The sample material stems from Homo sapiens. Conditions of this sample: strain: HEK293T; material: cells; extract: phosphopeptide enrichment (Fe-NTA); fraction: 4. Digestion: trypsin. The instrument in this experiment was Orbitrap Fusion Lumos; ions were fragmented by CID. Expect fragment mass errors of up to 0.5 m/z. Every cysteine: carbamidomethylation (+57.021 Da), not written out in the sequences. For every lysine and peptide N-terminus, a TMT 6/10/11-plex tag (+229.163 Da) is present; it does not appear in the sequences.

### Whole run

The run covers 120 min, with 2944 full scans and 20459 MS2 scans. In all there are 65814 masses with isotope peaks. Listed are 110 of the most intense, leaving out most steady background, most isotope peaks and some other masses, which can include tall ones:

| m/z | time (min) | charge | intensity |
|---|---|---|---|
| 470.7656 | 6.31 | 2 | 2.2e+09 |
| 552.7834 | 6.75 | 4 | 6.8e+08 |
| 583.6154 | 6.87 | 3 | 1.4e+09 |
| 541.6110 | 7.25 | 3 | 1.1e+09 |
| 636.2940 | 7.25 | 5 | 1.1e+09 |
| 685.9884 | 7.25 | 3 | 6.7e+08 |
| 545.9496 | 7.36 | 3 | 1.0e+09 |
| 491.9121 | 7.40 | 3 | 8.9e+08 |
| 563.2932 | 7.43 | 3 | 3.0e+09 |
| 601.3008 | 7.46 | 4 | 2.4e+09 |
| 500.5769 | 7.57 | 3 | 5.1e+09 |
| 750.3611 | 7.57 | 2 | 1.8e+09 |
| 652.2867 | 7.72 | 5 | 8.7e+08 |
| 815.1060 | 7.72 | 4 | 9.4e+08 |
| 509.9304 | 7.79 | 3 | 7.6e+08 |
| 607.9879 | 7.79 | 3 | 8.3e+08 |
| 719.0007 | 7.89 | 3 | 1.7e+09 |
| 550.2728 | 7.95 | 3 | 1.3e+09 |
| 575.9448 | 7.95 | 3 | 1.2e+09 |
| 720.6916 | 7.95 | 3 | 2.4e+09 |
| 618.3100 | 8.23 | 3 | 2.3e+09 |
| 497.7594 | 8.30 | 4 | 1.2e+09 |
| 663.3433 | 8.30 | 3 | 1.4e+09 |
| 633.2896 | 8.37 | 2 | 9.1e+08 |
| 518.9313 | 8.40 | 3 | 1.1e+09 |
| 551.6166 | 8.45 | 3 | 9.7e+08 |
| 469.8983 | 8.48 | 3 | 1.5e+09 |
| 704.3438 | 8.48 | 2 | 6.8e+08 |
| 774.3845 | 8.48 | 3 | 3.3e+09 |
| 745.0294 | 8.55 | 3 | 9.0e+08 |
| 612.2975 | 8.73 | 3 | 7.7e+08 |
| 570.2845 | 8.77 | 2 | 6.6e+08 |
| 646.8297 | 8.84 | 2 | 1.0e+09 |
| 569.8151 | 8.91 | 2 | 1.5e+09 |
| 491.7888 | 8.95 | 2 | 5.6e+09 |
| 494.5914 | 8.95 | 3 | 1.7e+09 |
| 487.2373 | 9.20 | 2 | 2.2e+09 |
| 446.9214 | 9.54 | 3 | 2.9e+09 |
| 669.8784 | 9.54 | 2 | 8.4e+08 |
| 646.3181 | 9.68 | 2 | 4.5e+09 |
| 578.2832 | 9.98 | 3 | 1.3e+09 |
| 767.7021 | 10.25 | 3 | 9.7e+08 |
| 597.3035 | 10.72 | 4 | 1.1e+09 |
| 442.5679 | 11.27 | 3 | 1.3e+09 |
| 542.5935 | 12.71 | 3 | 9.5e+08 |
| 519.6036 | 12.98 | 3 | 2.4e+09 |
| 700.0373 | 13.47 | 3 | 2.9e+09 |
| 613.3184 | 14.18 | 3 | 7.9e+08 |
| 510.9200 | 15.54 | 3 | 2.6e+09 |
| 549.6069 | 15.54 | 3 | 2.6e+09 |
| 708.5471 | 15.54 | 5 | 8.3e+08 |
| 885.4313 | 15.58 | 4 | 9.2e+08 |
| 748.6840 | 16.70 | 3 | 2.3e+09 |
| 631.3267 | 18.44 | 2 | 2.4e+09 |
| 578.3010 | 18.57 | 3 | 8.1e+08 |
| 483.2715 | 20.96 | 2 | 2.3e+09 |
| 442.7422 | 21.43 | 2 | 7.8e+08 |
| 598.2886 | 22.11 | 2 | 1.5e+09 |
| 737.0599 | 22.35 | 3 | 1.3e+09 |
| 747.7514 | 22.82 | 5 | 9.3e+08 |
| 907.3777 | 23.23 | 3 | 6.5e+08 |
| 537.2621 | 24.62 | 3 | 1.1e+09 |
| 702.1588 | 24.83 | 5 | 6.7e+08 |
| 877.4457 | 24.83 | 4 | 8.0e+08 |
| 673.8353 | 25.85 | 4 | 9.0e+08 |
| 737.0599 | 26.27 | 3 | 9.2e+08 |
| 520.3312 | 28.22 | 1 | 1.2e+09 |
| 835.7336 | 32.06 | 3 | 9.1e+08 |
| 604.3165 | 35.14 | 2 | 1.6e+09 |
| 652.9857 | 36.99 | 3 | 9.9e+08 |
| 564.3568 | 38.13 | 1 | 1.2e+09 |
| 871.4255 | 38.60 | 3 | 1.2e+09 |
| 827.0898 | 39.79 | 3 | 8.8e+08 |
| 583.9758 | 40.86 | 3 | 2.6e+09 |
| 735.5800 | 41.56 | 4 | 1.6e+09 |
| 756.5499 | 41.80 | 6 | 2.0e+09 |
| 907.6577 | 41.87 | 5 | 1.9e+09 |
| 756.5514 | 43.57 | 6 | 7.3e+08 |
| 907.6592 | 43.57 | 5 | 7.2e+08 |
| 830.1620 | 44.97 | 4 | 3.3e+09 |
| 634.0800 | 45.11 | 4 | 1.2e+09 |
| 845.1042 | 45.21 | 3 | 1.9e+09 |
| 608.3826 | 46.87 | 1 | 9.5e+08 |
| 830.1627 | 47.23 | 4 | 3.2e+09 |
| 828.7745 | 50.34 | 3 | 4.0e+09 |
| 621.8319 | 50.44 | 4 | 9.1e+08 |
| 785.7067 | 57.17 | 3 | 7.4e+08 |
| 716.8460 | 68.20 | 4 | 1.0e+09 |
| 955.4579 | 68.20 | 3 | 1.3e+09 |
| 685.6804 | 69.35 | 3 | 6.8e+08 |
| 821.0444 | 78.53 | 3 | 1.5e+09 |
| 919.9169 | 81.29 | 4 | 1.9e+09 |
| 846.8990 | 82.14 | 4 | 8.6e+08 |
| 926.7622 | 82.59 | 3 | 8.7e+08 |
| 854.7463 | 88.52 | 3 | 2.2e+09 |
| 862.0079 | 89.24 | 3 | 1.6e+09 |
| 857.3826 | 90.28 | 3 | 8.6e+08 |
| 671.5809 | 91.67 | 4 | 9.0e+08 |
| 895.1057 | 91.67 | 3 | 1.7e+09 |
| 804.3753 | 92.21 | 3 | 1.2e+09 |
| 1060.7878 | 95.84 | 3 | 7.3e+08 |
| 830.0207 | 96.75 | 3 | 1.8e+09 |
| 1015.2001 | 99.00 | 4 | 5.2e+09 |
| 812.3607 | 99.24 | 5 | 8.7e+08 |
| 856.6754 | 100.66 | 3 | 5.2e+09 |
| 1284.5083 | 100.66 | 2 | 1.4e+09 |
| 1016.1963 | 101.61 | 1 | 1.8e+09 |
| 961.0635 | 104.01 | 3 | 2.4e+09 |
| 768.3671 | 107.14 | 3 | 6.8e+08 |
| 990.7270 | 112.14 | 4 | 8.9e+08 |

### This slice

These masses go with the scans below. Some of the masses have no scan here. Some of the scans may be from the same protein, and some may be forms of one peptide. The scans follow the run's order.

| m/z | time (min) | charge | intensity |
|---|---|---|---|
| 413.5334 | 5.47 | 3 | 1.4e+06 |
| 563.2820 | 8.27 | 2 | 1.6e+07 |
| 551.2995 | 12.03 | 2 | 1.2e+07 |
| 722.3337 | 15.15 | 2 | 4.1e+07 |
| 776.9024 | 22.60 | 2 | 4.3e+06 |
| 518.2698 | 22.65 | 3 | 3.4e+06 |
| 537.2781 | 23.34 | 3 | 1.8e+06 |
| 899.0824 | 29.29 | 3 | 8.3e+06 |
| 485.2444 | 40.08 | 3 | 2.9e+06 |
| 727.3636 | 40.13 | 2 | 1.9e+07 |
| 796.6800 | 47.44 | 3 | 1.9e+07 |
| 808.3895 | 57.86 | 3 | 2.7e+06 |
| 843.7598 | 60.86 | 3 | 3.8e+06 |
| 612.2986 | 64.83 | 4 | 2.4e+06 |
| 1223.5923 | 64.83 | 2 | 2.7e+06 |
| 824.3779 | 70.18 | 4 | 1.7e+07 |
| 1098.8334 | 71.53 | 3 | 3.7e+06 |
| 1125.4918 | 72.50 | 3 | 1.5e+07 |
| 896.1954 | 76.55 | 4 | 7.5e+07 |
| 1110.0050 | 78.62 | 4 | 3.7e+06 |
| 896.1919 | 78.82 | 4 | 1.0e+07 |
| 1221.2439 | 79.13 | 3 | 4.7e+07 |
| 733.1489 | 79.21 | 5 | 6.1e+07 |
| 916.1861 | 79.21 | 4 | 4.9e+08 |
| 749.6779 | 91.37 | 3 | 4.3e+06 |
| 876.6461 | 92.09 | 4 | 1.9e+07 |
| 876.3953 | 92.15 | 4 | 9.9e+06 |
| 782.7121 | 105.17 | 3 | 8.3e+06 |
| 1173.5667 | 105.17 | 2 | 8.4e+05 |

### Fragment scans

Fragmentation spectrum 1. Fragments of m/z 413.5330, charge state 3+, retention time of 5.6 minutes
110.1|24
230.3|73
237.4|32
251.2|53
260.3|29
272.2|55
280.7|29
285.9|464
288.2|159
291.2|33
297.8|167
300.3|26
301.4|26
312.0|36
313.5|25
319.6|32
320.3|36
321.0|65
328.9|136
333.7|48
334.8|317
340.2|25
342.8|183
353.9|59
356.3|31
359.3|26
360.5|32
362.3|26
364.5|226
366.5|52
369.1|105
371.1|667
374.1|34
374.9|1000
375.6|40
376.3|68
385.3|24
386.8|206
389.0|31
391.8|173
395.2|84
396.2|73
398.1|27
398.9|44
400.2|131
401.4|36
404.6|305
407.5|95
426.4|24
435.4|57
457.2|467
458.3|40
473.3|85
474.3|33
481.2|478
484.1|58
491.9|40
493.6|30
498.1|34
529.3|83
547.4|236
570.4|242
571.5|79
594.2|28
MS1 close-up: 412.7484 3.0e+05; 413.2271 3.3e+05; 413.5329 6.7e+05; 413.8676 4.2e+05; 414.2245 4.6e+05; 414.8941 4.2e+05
Assignments:
  272.2 y2 +PR
  400.2 y3 +Q
  457.2 y4 +G
  594.2 y5 +H
  297.8 y5++
  498.1 b2 +S(ph)T
  391.8 b4++ +FH
  547.4 b3-H3PO4
  342.8 b4-H3PO4++
  435.4 b6-H3PO4++
  369.1 a1
  371.1 y6++ or b5-H3PO4++
  407.5 precursor-H2O+++
  110.1 imm H
  458.3 y4 M+1
Interpretation: S(ph)TFHGQPR
Posterior probability: 50%
Other contenders: ST(ph)FHGQPR [30%]; anything else [20%]
Too few site-determining ions to place the modification firmly.
From: MAP/microtubule affinity-regulating kinase 3 (MARK3, P27448)

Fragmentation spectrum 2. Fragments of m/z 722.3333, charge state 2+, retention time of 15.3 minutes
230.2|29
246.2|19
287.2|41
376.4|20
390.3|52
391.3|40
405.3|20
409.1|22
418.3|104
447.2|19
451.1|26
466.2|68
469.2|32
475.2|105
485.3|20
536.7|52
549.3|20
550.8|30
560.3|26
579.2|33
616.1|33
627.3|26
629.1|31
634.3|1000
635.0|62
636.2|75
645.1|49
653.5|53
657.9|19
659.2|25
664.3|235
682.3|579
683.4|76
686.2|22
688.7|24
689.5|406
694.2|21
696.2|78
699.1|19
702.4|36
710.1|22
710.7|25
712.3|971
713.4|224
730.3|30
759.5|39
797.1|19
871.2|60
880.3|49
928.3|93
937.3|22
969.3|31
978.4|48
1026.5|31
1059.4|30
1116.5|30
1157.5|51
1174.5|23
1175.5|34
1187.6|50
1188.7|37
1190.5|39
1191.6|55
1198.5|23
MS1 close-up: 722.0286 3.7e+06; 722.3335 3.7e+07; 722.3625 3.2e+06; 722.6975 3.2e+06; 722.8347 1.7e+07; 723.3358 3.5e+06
Assignments: none made
Interpretation: unidentified

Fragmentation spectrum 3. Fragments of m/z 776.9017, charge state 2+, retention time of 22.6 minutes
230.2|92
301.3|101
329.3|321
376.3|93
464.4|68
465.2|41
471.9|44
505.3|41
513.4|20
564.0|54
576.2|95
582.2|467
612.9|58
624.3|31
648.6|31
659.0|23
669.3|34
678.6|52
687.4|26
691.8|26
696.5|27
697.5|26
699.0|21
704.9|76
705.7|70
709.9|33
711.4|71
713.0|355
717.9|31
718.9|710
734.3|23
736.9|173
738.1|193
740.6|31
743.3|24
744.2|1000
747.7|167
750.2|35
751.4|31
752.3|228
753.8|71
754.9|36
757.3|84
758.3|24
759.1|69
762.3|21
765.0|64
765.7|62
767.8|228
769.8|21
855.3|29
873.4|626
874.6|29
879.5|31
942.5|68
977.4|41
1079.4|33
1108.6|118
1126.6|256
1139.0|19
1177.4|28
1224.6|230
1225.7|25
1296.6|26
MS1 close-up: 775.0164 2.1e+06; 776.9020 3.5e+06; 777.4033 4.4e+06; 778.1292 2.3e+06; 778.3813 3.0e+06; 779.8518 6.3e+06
Assignments:
  376.3 y1 +K
  505.3 y2 +E
  576.2 y3 +A
  873.4 y6 +PAE
  1224.6 y9 +PSS(ph)
  612.9 y9++
  329.3 b1 +V
  513.4 b3 +PS
  977.4 b7
  1177.4 b9 +AE
  687.4 y4-H2O
  942.5 y7-H3PO4
  471.9 y7-H3PO4++
  1126.6 y9-H3PO4
  582.2 b4-H3PO4
  879.5 b7-H3PO4
  1079.4 b9-H3PO4
  301.3 a1
  767.8 precursor-H2O++
  1225.7 y9 M+1
Interpretation: VPSS(ph)PAEAEK
Posterior probability: 99%
Other contenders: none
From: Terminal uridylyltransferase 4 (TUT4, Q5TAX3)

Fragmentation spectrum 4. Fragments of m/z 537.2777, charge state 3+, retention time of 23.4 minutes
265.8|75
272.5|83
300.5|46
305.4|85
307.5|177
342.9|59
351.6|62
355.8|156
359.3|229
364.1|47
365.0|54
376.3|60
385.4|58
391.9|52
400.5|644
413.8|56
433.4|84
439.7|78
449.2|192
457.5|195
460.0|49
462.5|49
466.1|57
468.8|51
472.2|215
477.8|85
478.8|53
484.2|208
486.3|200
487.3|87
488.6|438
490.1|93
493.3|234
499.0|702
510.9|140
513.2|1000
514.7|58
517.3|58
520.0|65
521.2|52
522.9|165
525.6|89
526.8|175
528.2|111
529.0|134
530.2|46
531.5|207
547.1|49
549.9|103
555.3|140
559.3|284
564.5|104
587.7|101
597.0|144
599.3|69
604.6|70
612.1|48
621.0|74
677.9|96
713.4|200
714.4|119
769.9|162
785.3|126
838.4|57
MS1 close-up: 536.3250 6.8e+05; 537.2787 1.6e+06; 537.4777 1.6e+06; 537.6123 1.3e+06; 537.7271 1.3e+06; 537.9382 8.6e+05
Assignments:
  385.4 y3 +LPR
  486.3 y4 +T
  599.3 y5 +L
  713.4 y6 +N
  449.2 b6++
  307.5 b4-H3PO4++
  342.9 b5-H3PO4++
  400.5 b6-H3PO4++
  457.5 b7-H3PO4++
  564.5 b9-H3PO4++
  621.0 b10-H3PO4++
  531.5 precursor-H2O+++
  487.3 y4 M+1
  714.4 y6 M+1
Interpretation: RSAS(ph)ADNLTLPR
Posterior probability: 85%
Other contenders: RS(ph)ASADNLTLPR [15%]
Too few site-determining ions to place the modification firmly.
From: Cyclin-Y (CCNY, Q8ND76)

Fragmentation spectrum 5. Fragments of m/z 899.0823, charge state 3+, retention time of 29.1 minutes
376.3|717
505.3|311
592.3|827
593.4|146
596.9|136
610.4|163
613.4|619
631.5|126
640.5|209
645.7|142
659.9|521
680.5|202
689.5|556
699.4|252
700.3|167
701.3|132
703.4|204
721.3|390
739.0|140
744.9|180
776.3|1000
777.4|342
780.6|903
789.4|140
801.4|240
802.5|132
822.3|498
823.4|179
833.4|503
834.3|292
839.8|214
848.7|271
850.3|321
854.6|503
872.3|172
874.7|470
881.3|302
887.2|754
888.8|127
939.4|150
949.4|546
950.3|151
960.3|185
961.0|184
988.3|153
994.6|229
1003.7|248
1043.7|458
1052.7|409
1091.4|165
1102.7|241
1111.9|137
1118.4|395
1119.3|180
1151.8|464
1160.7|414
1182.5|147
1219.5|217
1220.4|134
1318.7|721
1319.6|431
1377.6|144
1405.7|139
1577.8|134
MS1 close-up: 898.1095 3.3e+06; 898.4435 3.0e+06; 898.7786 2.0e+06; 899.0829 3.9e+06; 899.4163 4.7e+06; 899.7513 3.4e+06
Assignments:
  376.3 y1 +K
  505.3 y2 +E
  592.3 y3 +S
  721.3 y4 +E
  822.3 y5 +T
  1118.4 y7 +S(ph)E
  645.7 y9++ +TA
  1377.6 y10 +S
  689.5 y10++
  739.0 y11++ +V
  839.8 y13++ +SD
  960.3 y16++ +GPS
  613.4 b5
  776.3 b6 +Y
  833.4 b7 +G
  1219.5 b11
  610.4 b11++
  1318.7 b12 +V
  659.9 b12++
  1405.7 b13 +S
  1577.8 b15 +TA
  789.4 b15++
  988.3 b18++ +S(ph)ET
  1052.7 b19++ +E
  1160.7 b21++ +SE
  1091.4 y8-H3PO4
  596.9 y9-H3PO4++
  640.5 y10-H3PO4++
  744.9 b14-H2O++
  780.6 b15-H2O++
  888.8 b17-H3PO4++
  939.4 b18-H3PO4++
  1003.7 b19-H3PO4++
  1043.7 b19-H2O++
  1111.9 b21-H3PO4++
  1151.8 b21-H2O++
  703.4 b13++ or y4-H2O
  593.4 y3 M+1
  777.4 b6 M+1
  823.4 y5 M+1
  834.3 b7 M+1
  1119.3 y7 M+1
  1220.4 b11 M+1
  1319.6 b12 M+1
Interpretation: TGGPAYGPSSDVSTAS(ph)ETESEK
Posterior probability: 75%
Other contenders: TGGPAYGPSSDVST(ph)ASETESEK [15%]; TGGPAYGPSSDVSTASET(ph)ESEK [5%]
Too few site-determining ions to place the modification firmly.
From: RNA-binding protein FXR2 (FXR2, P51116)

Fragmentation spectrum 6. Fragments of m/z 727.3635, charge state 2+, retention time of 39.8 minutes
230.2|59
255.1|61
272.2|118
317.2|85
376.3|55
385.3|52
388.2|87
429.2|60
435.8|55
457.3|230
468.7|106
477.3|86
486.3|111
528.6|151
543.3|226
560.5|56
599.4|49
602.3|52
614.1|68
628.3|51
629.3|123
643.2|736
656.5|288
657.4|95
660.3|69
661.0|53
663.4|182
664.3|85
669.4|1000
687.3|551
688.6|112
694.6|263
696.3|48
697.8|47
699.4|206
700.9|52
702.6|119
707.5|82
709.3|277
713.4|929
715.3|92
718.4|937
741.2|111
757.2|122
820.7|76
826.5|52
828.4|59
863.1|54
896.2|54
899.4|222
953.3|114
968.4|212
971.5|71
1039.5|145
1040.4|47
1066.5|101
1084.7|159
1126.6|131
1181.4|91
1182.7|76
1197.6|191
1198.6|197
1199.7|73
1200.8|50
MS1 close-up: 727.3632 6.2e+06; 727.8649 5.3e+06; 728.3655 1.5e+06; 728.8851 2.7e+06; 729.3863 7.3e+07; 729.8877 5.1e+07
Compared with scan 4, the neutral mass is about 156.10 Da lighter. Shared peaks include that scan's y3, y4, y5 and y6.
Assignments:
  272.2 y2 +PR
  385.3 y3 +L
  486.3 y4 +T
  599.4 y5 +L
  713.4 y6 +N
  828.4 y7 +D
  899.4 y8 +A
  1066.5 y9 +S(ph)
  317.2 b1 +S
  388.2 b2 +A
  741.2 b5 +S(ph)AD
  1182.7 b9
  255.1 y2-NH3
  696.3 y6-NH3
  1039.5 y10-H3PO4
  457.3 b3-H3PO4
  643.2 b5-H3PO4
  757.2 b6-H3PO4
  971.5 b8-H3PO4
  1084.7 b9-H3PO4
  1181.4 b10-H3PO4
  968.4 b7 or y9-H3PO4
  718.4 precursor-H2O++
  1040.4 y10-H3PO4 M+1
Interpretation: SAS(ph)ADNLTLPR
Posterior probability: 99%
Other contenders: none
From: Cyclin-Y (CCNY, Q8ND76)

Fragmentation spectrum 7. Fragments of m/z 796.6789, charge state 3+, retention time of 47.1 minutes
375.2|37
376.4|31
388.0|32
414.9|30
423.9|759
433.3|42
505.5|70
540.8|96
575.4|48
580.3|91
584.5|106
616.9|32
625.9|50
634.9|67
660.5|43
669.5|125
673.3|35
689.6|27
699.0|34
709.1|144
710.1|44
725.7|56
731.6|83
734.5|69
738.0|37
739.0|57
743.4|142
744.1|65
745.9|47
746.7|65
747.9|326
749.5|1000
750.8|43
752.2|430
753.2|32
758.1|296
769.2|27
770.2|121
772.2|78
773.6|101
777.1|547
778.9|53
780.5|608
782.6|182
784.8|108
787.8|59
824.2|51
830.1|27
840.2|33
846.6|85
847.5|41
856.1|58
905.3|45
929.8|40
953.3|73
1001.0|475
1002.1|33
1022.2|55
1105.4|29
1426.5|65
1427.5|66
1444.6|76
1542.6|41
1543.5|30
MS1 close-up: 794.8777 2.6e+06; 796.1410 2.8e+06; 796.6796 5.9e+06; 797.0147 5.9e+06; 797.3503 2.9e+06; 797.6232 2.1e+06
Assignments:
  433.3 y4
  580.3 y5 +F
  824.2 y7 +DE
  953.3 y8 +E
  1542.6 y13
  731.6 b4
  846.6 b5 +D
  423.9 b5++
  540.8 b7++ +YA
  584.5 b8++ +S
  634.9 b9++ +T
  782.6 b11++ +S(ph)E
  1444.6 y13-H3PO4
  780.5 y14-H3PO4++
  669.5 b10-H3PO4++
  856.1 b13-H3PO4++
  929.8 b14-H3PO4++
  709.1 y6 or b10-H2O++
  847.5 b5 M+1
  1543.5 y13 M+1
Interpretation: RFPTDYASTS(ph)EDEFGSNR
Posterior probability: 65%
Other contenders: RFPTDYAS(ph)TSEDEFGSNR [20%]; RFPTDYAST(ph)SEDEFGSNR [10%]
Too few site-determining ions to place the modification firmly.
From: Centrosomal protein of 170 kDa (CEP170, Q5SW79)

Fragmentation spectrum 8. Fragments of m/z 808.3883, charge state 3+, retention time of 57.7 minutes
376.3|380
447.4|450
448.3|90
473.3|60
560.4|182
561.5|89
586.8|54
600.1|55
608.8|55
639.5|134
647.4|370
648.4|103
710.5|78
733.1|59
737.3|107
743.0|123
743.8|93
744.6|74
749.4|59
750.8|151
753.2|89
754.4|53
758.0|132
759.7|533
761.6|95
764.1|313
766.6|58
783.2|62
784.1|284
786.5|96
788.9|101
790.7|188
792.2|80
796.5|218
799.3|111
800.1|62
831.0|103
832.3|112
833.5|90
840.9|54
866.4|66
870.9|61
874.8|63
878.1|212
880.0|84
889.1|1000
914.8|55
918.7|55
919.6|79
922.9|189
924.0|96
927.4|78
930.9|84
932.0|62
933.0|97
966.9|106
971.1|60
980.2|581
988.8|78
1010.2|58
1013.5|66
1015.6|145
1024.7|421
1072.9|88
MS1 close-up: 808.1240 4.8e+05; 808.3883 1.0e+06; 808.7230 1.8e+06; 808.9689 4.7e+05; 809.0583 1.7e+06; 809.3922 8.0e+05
Assignments:
  376.3 y1 +K
  447.4 y2 +A
  560.4 y3 +L
  647.4 y4 +S
  792.2 y14++
  832.3 b14++
  889.1 b15++ +L
  1024.7 b18++ +SLA
  639.5 b11-H3PO4++
  880.0 b15-H2O++
  980.2 b17-H2O++
  1015.6 b18-H2O++
  448.3 y2 M+1
  561.5 y3 M+1
  648.4 y4 M+1
Interpretation: SS(ph)ELDASDSSSSSNLSLAK
Posterior probability: 30%
Other contenders: SSELDASDSSSSS(ph)NLSLAK [15%]; S(ph)SELDASDSSSSSNLSLAK [15%]; SSELDASDSSSS(ph)SNLSLAK [10%]; anything else [30%]
Too few site-determining ions to place the modification firmly.
From: MAP/microtubule affinity-regulating kinase 3 (MARK3, P27448), if the peptide is right

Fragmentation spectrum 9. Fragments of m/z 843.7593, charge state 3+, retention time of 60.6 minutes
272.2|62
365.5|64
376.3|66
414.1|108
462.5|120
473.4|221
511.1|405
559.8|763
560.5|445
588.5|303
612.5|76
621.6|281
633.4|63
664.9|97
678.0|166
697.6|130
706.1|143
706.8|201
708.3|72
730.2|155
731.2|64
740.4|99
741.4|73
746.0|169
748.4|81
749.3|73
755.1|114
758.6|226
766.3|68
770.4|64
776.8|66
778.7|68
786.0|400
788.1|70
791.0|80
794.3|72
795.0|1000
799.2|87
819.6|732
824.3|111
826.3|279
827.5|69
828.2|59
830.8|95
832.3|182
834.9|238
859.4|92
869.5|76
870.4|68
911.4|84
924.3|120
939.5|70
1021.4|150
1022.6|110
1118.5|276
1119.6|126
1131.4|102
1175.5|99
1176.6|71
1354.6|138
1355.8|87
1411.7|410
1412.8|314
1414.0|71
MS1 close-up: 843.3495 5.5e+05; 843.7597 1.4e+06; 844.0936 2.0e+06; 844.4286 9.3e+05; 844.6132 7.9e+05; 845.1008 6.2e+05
Assignments:
  272.2 y2 +PR
  633.4 y5 +PPS(ph)
  730.2 y6 +P
  924.3 y8 +PP
  1021.4 y9 +P
  1118.5 y10 +P
  559.8 y10++
  1175.5 y11 +G
  588.5 y11++
  766.3 y15++
  830.8 y16++ +Q(deam)
  741.4 b5
  869.5 b6 +Q
  1354.6 b11
  678.0 b11++
  1411.7 b12 +G
  706.8 b12++
  755.1 b13++ +P
  826.3 y8-H3PO4
  697.6 b12-H2O++
  746.0 b13-H2O++
  794.3 b14-H2O++
  414.1 y7++ or y8-H3PO4++
  511.1 y9++ or y10-H3PO4++
  731.2 y6 M+1
  1022.6 y9 M+1
  1119.6 y10 M+1
  1176.6 y11 M+1
  1355.8 b11 M+1
  1412.8 b12 M+1
Interpretation: AAQQLQQ(deam)EGGLGPPPPPPPS(ph)PR
Posterior probability: 55%
Other contenders: AAQQLQ(deam)QEGGLGPPPPPPPS(ph)PR [30%]; anything else [15%]
From: Homeobox protein Nkx-2.4 (NKX2-4, Q9H2Z4)

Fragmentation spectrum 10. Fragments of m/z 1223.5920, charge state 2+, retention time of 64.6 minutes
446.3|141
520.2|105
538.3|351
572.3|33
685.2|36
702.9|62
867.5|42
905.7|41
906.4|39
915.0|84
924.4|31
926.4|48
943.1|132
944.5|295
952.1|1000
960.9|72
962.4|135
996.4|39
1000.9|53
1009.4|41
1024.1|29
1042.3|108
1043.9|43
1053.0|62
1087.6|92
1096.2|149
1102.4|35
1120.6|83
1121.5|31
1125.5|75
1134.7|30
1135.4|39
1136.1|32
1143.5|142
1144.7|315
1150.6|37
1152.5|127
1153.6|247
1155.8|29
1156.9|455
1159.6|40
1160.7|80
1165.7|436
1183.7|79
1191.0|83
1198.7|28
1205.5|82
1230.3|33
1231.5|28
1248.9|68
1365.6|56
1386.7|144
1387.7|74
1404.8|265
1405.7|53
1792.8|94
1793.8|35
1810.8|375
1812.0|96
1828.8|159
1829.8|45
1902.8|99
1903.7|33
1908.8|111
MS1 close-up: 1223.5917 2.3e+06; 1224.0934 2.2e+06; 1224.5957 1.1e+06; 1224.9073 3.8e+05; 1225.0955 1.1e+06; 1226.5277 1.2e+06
Assignments:
  538.3 y4
  924.4 y8
  1120.6 y10 +PV
  1404.8 y12 +RQ
  702.9 y12++
  1000.9 y18++
  446.3 b2 +TD
  1042.3 b8
  1198.7 b9 +R
  1793.8 b15
  1908.8 b16 +D
  520.2 y4-H2O
  1386.7 y12-H2O
  952.1 y18-H3PO4++
  1009.4 y19-H3PO4++
  572.3 b4-H3PO4
  944.5 b8-H3PO4
  1810.8 b16-H3PO4
  1087.6 b19-H3PO4++
  1121.5 y10 M+1
  1812.0 b16-H3PO4 M+1
Interpretation: TDGS(ph)ISGDRQPVTVADYISR
Posterior probability: 60%
Other contenders: TDGSIS(ph)GDRQPVTVADYISR [40%]
Too few site-determining ions to place the modification firmly.
From: RNA-binding protein FXR2 (FXR2, P51116)

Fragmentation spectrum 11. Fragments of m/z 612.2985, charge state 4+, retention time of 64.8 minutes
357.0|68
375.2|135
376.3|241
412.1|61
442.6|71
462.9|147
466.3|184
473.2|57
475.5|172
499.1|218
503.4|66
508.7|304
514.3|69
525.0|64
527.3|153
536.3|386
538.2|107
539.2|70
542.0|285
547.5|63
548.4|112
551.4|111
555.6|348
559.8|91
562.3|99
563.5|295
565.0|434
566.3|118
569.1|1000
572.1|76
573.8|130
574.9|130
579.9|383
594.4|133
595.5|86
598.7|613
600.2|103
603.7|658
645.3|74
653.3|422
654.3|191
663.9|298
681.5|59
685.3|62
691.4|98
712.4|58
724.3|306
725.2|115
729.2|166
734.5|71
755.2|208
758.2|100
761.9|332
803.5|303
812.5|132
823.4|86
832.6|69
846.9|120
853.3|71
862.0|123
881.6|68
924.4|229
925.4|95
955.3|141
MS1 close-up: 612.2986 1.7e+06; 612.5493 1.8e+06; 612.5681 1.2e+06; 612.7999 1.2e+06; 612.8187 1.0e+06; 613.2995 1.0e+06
Assignments:
  375.2 y3 +ISR
  538.2 y4 +Y
  653.3 y5 +D
  724.3 y6 +A
  823.4 y7 +V
  412.1 y7++
  924.4 y8 +T
  832.6 y15++
  555.6 y15+++
  663.9 b10++
  712.4 b11++ +P
  761.9 b12++ +V
  812.5 b13++ +T
  862.0 b14++ +V
  955.3 b16++ +AD
  572.1 b4-H3PO4
  685.3 b5-H3PO4
  803.5 b13-H2O++
  654.3 y5 M+1
  725.2 y6 M+1
  925.4 y8 M+1
Interpretation: TDGS(ph)ISGDRQPVTVADYISR
Posterior probability: 70%
Other contenders: TDGSIS(ph)GDRQPVTVADYISR [25%]
Too few site-determining ions to place the modification firmly.
From: RNA-binding protein FXR2 (FXR2, P51116)

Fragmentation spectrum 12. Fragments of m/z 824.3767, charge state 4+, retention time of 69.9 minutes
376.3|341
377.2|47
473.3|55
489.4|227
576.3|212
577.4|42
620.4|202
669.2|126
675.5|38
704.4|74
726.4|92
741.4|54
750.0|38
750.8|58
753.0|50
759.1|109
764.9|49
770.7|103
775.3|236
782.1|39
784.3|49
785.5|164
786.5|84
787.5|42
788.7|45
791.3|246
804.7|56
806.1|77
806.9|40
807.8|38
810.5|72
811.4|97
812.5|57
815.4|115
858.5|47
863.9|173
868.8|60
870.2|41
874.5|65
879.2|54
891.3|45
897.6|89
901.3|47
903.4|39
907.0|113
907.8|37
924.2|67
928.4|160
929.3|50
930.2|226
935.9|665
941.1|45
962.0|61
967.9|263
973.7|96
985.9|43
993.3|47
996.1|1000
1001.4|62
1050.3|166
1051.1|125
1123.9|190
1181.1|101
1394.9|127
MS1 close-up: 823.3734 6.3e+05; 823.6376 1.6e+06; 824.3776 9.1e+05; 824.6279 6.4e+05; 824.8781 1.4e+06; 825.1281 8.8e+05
Assignments:
  376.3 y1 +K
  489.4 y2 +I
  576.3 y3 +S
  704.4 y4 +Q
  874.5 b4
  863.9 b10++
  928.4 b11++ +E
  985.9 b12++ +D
  1050.3 b13++ +E
  1123.9 b14++ +F
  1181.1 b15++ +N
  620.4 b7-H3PO4++
  1001.4 b13-H3PO4++
  669.2 b7++ or b8-H3PO4++
  377.2 y1 M+1
  577.4 y3 M+1
Interpretation: KLSSS(ph)S(ph)EPYEEDEFNDDQSIK
Posterior probability: 50%
Other contenders: KLSS(ph)S(ph)SEPYEEDEFNDDQSIK [15%]; KLSS(ph)SS(ph)EPYEEDEFNDDQSIK [15%]; KLS(ph)SSS(ph)EPYEEDEFNDDQSIK [5%]
Too few site-determining ions to place the modification firmly.
From: SWI/SNF-related matrix-associated actin-dependent regulator of chromatin subfamily A containing DEAD/H box 1 (SMARCAD1, Q9H4L7)

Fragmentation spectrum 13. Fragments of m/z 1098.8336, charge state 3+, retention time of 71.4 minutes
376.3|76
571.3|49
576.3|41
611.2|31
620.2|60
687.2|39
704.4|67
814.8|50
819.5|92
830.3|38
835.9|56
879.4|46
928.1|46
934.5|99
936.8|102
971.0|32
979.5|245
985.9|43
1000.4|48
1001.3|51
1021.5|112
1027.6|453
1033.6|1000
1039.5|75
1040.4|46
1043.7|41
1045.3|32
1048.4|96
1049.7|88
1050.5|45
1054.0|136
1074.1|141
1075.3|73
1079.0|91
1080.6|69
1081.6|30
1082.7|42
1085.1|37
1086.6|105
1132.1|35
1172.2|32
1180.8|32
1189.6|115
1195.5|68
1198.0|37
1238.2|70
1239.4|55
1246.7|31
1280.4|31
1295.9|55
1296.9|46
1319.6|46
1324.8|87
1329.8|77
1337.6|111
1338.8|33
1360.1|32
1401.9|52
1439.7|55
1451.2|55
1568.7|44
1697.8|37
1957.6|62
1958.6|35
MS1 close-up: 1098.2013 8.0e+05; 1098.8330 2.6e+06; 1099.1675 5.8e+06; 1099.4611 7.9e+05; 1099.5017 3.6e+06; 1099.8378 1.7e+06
Assignments:
  376.3 y1 +K
  576.3 y3 +SI
  704.4 y4 +Q
  819.5 y5 +D
  934.5 y6 +D
  1048.4 y7 +N
  1195.5 y8 +F
  1324.8 y9 +E
  1439.7 y10 +D
  1568.7 y11 +E
  1697.8 y12 +E
  979.5 y14++ +PY
  1337.6 b7
  985.9 b12++
  1295.9 b17++
  1360.1 b18++ +Q
  1319.6 b7-H2O
  620.2 b7-H3PO4++
  814.8 b10-H3PO4++
  879.4 b11-H3PO4++
  936.8 b12-H3PO4++
  1001.3 b13-H3PO4++
  1132.1 b15-H3PO4++
  1189.6 b16-H3PO4++
  1451.2 b20-H2O++
  1338.8 b7 M+1
Interpretation: KLSS(ph)S(ph)SEPYEEDEFNDDQSIK
Posterior probability: 30%
Other contenders: KLS(ph)SS(ph)SEPYEEDEFNDDQSIK [25%]; KLS(ph)SSS(ph)EPYEEDEFNDDQSIK [10%]; KLSS(ph)SS(ph)EPYEEDEFNDDQSIK [10%]; anything else [25%]
Too few site-determining ions to place the modification firmly.
From: SWI/SNF-related matrix-associated actin-dependent regulator of chromatin subfamily A containing DEAD/H box 1 (SMARCAD1, Q9H4L7), if the peptide is right

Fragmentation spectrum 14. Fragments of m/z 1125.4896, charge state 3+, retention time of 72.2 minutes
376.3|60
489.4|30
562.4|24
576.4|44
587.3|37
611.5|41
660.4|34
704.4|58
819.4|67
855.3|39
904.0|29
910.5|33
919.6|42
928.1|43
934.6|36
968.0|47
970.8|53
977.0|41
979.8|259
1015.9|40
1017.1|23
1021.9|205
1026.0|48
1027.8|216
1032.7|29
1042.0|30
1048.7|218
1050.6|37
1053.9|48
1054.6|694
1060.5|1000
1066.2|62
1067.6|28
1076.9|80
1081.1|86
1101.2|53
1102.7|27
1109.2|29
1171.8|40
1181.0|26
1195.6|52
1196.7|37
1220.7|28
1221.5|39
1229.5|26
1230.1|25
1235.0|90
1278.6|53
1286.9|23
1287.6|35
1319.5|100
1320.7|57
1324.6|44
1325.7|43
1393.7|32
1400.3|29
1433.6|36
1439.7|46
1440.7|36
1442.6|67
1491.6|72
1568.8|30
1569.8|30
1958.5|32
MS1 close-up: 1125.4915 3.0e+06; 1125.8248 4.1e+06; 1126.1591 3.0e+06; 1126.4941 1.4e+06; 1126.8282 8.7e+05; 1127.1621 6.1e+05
Assignments:
  376.3 y1 +K
  489.4 y2 +I
  576.4 y3 +S
  704.4 y4 +Q
  819.4 y5 +D
  934.6 y6 +D
  1048.7 y7 +N
  1195.6 y8 +F
  1324.6 y9 +E
  1439.7 y10 +D
  1568.8 y11 +E
  979.8 y14++ +PYE
  904.0 b10++
  1026.0 b12++ +ED
  1278.6 b16++
  1400.3 b18++ +DQ
  1319.5 b7-H3PO4
  660.4 b7-H3PO4++
  919.6 b11-H3PO4++
  977.0 b12-H3PO4++
  1171.8 b15-H3PO4++
  1229.5 b16-H3PO4++
  1286.9 b17-H3PO4++
  1196.7 y8 M+1
  1325.7 y9 M+1
  1440.7 y10 M+1
  1569.8 y11 M+1
Interpretation: KLS(ph)S(ph)S(ph)SEPYEEDEFNDDQSIK
Posterior probability: 25%
Other contenders: KLS(ph)SS(ph)S(ph)EPYEEDEFNDDQSIK [25%]; KLS(ph)S(ph)SS(ph)EPYEEDEFNDDQSIK [25%]; KLSS(ph)S(ph)S(ph)EPYEEDEFNDDQSIK [20%]
Too few site-determining ions to place the modification firmly.
From: SWI/SNF-related matrix-associated actin-dependent regulator of chromatin subfamily A containing DEAD/H box 1 (SMARCAD1, Q9H4L7)

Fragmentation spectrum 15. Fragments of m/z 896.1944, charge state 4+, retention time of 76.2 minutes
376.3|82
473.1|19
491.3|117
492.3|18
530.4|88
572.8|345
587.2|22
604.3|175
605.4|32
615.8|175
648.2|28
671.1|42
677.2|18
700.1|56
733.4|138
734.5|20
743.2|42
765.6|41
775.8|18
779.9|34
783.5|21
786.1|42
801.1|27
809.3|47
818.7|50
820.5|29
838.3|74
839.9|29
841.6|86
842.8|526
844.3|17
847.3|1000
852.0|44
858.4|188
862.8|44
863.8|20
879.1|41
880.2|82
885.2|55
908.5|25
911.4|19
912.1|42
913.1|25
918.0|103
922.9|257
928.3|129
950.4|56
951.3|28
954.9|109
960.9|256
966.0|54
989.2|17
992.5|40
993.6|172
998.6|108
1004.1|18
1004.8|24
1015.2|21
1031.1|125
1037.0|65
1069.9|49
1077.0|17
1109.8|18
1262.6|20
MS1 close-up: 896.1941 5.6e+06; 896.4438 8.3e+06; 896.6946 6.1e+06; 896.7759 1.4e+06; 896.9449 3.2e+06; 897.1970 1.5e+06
Assignments:
  376.3 y1 +K
  491.3 y2 +D
  604.3 y3 +I
  733.4 y4 +E
  530.4 b5++
  765.6 b7++ +LK
  801.1 b8++ +A
  858.4 b9++ +D
  572.8 b9+++
  1015.2 b12++ +EPS
  1031.1 b20+++
  820.5 y12-H3PO4++
  918.0 b18-H3PO4+++
  880.2 y18+++ or b17-H3PO4+++
  492.3 y2 M+1
  605.4 y3 M+1
  734.5 y4 M+1
Interpretation: KVEEDLKADEPSS(ph)EES(ph)DLEIDK
Posterior probability: 50%
Other contenders: KVEEDLKADEPS(ph)SEES(ph)DLEIDK [30%]; KVEEDLKADEPS(ph)S(ph)EESDLEIDK [15%]
Too few site-determining ions to place the modification firmly.
From: Putative protein FAM10A4 (ST13P4, Q8IZP2) (or a close relative)

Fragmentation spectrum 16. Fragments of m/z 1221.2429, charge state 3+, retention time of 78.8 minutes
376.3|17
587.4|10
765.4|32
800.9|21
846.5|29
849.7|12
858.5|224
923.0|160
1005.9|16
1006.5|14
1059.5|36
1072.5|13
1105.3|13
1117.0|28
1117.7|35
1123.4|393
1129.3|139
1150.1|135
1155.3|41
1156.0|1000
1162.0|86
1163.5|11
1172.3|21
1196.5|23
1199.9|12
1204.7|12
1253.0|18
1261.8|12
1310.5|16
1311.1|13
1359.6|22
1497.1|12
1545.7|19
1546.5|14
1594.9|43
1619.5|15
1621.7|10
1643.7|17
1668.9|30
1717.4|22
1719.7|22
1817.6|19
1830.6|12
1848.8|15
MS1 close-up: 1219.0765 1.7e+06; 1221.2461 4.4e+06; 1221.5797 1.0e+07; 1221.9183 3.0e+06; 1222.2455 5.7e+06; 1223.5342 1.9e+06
Assignments:
  846.5 y5
  1817.6 y12
  1059.5 b5
  765.4 b7++ +LK
  800.9 b8++ +A
  858.5 b9++ +D
  923.0 b10++ +E
  1719.7 y12-H3PO4
  1848.8 y13-H3PO4
  1196.5 y16-H3PO4++
  1129.3 b13-H2O++
  1594.9 b21-H3PO4++
Interpretation: KVEEDLKADEPS(ph)S(ph)EES(ph)DLEIDK
Posterior probability: 85%
Other contenders: anything else [15%]
From: Putative protein FAM10A4 (ST13P4, Q8IZP2) (or a close relative)

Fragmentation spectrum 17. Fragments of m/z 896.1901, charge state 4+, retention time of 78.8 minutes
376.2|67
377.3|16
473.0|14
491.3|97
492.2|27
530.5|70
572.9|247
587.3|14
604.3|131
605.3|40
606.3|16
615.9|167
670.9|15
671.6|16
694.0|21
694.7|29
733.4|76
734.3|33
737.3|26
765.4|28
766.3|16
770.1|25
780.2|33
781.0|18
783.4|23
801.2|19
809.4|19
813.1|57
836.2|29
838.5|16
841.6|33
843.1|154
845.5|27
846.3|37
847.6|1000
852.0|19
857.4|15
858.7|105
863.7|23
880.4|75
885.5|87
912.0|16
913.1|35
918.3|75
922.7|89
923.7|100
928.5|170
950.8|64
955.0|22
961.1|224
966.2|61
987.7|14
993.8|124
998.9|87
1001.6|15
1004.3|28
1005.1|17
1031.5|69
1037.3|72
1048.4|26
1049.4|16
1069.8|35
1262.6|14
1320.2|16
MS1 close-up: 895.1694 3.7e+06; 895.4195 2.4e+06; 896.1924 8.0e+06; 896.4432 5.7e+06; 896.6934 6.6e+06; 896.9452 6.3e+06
Assignments:
  376.2 y1 +K
  491.3 y2 +D
  604.3 y3 +I
  733.4 y4 +E
  846.3 y5 +L
  1048.4 y7 +SD
  737.3 y10++ +S(ph)EE
  530.5 b5++
  765.4 b7++ +LK
  858.7 b9++ +AD
  847.6 y18-H3PO4+++
  961.1 b19-H3PO4+++
  377.3 y1 M+1
  492.2 y2 M+1
  605.3 y3 M+1
  734.3 y4 M+1
  1049.4 y7 M+1
Interpretation: KVEEDLKADEPS(ph)S(ph)EESDLEIDK
Posterior probability: 50%
Other contenders: KVEEDLKADEPS(ph)SEES(ph)DLEIDK [30%]; KVEEDLKADEPSS(ph)EES(ph)DLEIDK [20%]
Too few site-determining ions to place the modification firmly.
From: Putative protein FAM10A4 (ST13P4, Q8IZP2) (or a close relative)

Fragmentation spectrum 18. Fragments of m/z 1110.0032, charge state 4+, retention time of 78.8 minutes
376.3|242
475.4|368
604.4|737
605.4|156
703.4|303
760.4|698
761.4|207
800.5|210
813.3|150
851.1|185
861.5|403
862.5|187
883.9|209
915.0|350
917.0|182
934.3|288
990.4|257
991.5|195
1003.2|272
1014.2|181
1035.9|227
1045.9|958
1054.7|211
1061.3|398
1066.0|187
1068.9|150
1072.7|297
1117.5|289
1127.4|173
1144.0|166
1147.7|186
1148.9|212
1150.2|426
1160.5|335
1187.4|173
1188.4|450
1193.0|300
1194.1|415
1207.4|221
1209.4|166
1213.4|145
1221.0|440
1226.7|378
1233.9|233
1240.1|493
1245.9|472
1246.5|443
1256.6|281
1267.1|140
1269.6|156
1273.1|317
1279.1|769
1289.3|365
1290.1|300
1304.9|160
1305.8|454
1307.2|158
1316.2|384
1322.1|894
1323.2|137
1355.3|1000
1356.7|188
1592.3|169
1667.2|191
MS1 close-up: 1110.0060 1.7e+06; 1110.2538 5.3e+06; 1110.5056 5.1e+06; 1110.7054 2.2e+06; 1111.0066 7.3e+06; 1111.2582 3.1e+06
Assignments: none made
Interpretation: unidentified

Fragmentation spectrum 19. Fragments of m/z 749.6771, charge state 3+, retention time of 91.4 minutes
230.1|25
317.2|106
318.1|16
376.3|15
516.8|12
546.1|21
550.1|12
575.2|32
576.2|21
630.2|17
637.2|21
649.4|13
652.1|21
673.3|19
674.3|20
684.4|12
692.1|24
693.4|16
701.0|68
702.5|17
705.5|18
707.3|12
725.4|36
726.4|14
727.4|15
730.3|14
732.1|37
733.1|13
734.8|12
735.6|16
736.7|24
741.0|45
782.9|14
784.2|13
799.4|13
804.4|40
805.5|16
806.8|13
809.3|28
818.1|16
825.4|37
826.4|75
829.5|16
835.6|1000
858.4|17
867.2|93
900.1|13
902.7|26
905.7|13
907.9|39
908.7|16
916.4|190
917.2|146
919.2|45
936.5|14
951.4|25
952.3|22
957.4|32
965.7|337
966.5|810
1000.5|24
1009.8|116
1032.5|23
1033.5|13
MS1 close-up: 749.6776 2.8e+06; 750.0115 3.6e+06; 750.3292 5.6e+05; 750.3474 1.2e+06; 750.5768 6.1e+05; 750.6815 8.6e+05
Assignments:
  230.1 y2 +PN
  317.2 y3 +S
  804.4 b5
  1032.5 b7 +DL
  809.3 b12++
  867.2 b13++ +D
  916.4 b14++ +V
  965.7 b15++ +V
  1009.8 b16++ +S
  674.3 b4-NH3
  1000.5 b16-H2O++
  805.5 b5 M+1
  1033.5 b7 M+1
Interpretation: GIQYIDLS(ph)SDSEDVVSPN
Posterior probability: 50%
Other contenders: GIQYIDLSS(ph)DSEDVVSPN [35%]; GIQYIDLSSDS(ph)EDVVSPN [5%]
Too few site-determining ions to place the modification firmly.
From: SWI/SNF-related matrix-associated actin-dependent regulator of chromatin subfamily A containing DEAD/H box 1 (SMARCAD1, Q9H4L7)

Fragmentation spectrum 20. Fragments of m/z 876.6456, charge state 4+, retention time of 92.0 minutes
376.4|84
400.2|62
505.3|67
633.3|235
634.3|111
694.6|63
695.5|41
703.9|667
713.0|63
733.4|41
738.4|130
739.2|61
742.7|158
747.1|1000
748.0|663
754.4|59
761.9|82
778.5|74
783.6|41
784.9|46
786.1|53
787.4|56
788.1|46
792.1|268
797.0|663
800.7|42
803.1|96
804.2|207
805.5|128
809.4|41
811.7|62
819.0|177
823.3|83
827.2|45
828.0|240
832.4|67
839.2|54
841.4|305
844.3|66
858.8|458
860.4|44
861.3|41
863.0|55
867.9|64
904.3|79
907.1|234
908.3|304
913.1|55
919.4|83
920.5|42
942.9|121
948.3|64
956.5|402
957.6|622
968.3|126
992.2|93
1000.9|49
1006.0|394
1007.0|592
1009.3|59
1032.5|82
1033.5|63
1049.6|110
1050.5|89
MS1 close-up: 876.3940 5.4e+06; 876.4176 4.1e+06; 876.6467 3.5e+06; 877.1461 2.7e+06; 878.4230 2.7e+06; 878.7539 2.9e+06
Assignments:
  376.4 y1 +K
  505.3 y2 +E
  633.3 y3 +Q
  747.1 y11++
  968.3 y15++
  400.2 b2 +GI
  919.4 b6
  1032.5 b7 +L
  907.1 b13++
  956.5 b14++ +V
  1006.0 b15++ +V
  1049.6 b16++ +S
  634.3 y3 M+1
  920.5 b6 M+1
  1033.5 b7 M+1
Interpretation: GIQYIDLS(ph)S(ph)DSEDVVSPNCSNTVQEK isolated at M+1
Posterior probability: 25%
Other contenders: GIQYIDLS(ph)SDS(ph)EDVVSPNCSNTVQEK isolated at M+1 [20%]; GIQYIDLSS(ph)DS(ph)EDVVSPNCSNTVQEK isolated at M+1 [15%]; GIQYIDLSS(ph)DS(ph)EDVVSPNCSN(deam)TVQEK [5%]; anything else [35%]
From: SWI/SNF-related matrix-associated actin-dependent regulator of chromatin subfamily A containing DEAD/H box 1 (SMARCAD1, Q9H4L7), if the peptide is right

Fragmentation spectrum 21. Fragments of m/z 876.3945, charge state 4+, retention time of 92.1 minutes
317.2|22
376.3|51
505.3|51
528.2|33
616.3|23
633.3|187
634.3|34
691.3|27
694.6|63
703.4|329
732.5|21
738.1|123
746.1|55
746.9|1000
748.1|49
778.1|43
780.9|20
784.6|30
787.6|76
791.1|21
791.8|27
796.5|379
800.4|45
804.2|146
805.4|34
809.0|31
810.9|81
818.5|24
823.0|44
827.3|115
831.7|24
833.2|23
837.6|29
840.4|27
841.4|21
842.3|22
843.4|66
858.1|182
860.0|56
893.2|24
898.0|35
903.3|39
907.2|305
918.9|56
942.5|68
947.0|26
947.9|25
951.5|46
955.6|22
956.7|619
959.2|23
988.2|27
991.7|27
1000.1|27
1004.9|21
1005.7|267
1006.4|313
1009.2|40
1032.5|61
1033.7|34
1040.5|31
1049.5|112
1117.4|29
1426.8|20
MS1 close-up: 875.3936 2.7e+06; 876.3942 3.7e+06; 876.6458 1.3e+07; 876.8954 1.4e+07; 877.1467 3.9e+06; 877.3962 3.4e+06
Assignments:
  376.3 y1 +K
  505.3 y2 +E
  633.3 y3 +Q
  317.2 y3++
  732.5 y4 +V
  703.4 y10++
  746.9 y11++ +S
  796.5 y12++ +V
  528.2 b3 +GIQ
  691.3 b4 +Y
  804.2 b5 +I
  1032.5 b7 +DL
  956.7 b14++
  1006.4 b15++ +V
  1049.5 b16++ +S
  616.3 y3-NH3
  858.1 b13-H3PO4++
  907.2 b13++ or b14-H3PO4++
  634.3 y3 M+1
  805.4 b5 M+1
  1033.7 b7 M+1
Interpretation: GIQYIDLS(ph)S(ph)DSEDVVSPNCSNTVQEK
Posterior probability: 40%
Other contenders: GIQYIDLSS(ph)DS(ph)EDVVSPNCSNTVQEK [30%]; GIQYIDLS(ph)SDS(ph)EDVVSPNCSNTVQEK [25%]
Too few site-determining ions to place the modification firmly.
From: SWI/SNF-related matrix-associated actin-dependent regulator of chromatin subfamily A containing DEAD/H box 1 (SMARCAD1, Q9H4L7)

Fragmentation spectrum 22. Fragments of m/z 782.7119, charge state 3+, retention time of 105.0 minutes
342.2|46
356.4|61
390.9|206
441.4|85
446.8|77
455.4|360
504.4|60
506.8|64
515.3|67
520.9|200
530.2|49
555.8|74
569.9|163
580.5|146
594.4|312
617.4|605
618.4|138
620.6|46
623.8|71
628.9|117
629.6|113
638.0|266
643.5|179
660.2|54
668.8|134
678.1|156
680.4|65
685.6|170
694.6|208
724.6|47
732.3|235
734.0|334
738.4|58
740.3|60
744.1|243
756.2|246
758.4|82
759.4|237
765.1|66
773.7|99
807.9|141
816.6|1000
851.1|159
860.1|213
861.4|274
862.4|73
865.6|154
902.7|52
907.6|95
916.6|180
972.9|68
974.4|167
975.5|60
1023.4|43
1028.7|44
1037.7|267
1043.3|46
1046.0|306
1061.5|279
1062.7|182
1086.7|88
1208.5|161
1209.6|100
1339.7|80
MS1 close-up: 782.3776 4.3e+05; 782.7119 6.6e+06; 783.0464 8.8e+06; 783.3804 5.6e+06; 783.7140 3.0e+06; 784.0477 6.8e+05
Assignments:
  530.2 y4
  617.4 y5 +S
  732.3 y6 +D
  861.4 y7 +E
  974.4 y8 +L
  1061.5 y9 +S
  1208.5 y10 +F
  1339.7 y11 +M
  515.3 b2 +ER
  569.9 b7++
  643.5 b8++ +F
  807.9 b11++ +SLE
  865.6 b12++ +D
  1086.7 b16++
  390.9 b5-H3PO4++
  455.4 b6-H3PO4++
  520.9 b7-H3PO4++
  594.4 b8-H3PO4++
  638.0 b9-H3PO4++
  694.6 b10-H3PO4++
  816.6 b12-H3PO4++
  860.1 b13-H3PO4++
  972.9 b15-H3PO4++
  1037.7 b16-H3PO4++
  916.6 y15++ or b14-H3PO4++
  618.4 y5 M+1
  862.4 y7 M+1
  975.5 y8 M+1
  1209.6 y10 M+1
Interpretation: ERPVS(ph)EMFSLEDSIIER
Posterior probability: 99%
Other contenders: none
From: Tyrosine-protein phosphatase non-receptor type 14 (PTPN14, Q15678)

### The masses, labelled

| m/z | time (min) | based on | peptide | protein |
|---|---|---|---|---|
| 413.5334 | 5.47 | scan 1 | S(ph)TFHGQPR (site uncertain) | MARK3 |
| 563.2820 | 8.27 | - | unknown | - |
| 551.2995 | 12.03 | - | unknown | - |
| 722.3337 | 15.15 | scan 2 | unknown | - |
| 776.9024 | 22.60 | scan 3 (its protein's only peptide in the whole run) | VPSS(ph)PAEAEK | TUT4 (rests on one peptide) |
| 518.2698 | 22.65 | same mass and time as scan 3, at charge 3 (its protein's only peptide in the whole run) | VPSS(ph)PAEAEK | TUT4 (rests on one peptide) |
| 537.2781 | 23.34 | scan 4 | RSAS(ph)ADNLTLPR (site uncertain) | CCNY |
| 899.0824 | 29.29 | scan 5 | TGGPAYGPSSDVSTAS(ph)ETESEK (site uncertain) | FXR2 |
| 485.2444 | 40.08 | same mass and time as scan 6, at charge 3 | SAS(ph)ADNLTLPR | CCNY |
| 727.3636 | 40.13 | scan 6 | SAS(ph)ADNLTLPR | CCNY |
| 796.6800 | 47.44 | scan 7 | RFPTDYASTS(ph)EDEFGSNR (site uncertain) | CEP170 |
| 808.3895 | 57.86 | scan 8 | SS(ph)ELDASDSSSSSNLSLAK (only a guess) | MARK3, if the peptide is right |
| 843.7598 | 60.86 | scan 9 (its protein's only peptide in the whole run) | AAQQLQQ(deam)EGGLGPPPPPPPS(ph)PR (uncertain) | NKX2-4 (rests on one peptide) |
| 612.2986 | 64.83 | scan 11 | TDGS(ph)ISGDRQPVTVADYISR (site uncertain) | FXR2 |
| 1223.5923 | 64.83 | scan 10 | TDGS(ph)ISGDRQPVTVADYISR (site uncertain) | FXR2 |
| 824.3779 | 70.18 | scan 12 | KLSSS(ph)S(ph)EPYEEDEFNDDQSIK (site uncertain) | SMARCAD1 |
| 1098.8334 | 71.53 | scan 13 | KLSS(ph)S(ph)SEPYEEDEFNDDQSIK (only a guess) | SMARCAD1, if the peptide is right |
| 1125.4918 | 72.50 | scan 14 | KLS(ph)S(ph)S(ph)SEPYEEDEFNDDQSIK (site uncertain) | SMARCAD1 |
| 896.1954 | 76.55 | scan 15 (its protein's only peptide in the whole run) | KVEEDLKADEPSS(ph)EES(ph)DLEIDK (site uncertain) | ST13P4 (or a close relative) (rests on one peptide) |
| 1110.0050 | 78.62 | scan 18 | unknown | - |
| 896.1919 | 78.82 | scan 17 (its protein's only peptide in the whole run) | KVEEDLKADEPS(ph)S(ph)EESDLEIDK (site uncertain) | ST13P4 (or a close relative) (rests on one peptide) |
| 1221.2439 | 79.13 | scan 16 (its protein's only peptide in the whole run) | KVEEDLKADEPS(ph)S(ph)EES(ph)DLEIDK | ST13P4 (or a close relative) (rests on one peptide) |
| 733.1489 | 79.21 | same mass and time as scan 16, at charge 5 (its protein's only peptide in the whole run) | KVEEDLKADEPS(ph)S(ph)EES(ph)DLEIDK | ST13P4 (or a close relative) (rests on one peptide) |
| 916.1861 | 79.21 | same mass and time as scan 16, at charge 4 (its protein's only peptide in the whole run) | KVEEDLKADEPS(ph)S(ph)EES(ph)DLEIDK | ST13P4 (or a close relative) (rests on one peptide) |
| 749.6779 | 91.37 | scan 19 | GIQYIDLS(ph)SDSEDVVSPN (site uncertain) | SMARCAD1 |
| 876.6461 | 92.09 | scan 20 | GIQYIDLS(ph)S(ph)DSEDVVSPNCSNTVQEK isolated at M+1 (only a guess) | SMARCAD1, if the peptide is right |
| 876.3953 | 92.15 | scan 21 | GIQYIDLS(ph)S(ph)DSEDVVSPNCSNTVQEK (site uncertain) | SMARCAD1 |
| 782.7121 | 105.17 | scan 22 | ERPVS(ph)EMFSLEDSIIER | PTPN14 |
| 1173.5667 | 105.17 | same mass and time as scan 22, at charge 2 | ERPVS(ph)EMFSLEDSIIER | PTPN14 |

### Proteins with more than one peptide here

- Scans 4 and 6: 2 peptides of Cyclin-Y (CCNY, Q8ND76). These scans cover residues 323-334 of its 341 residues.
- Scans 5, 10 and 11: 2 peptides of RNA-binding protein FXR2 (FXR2, P51116). These scans cover residues 438-459 and 598-617 of its 673 residues.
- Scans 12, 14, 19 and 21: 3 peptides of SWI/SNF-related matrix-associated actin-dependent regulator of chromatin subfamily A containing DEAD/H box 1 (SMARCAD1, Q9H4L7). These scans cover residues 88-113 and 209-229 of its 1026 residues. Scans 13 and 20 may belong here too.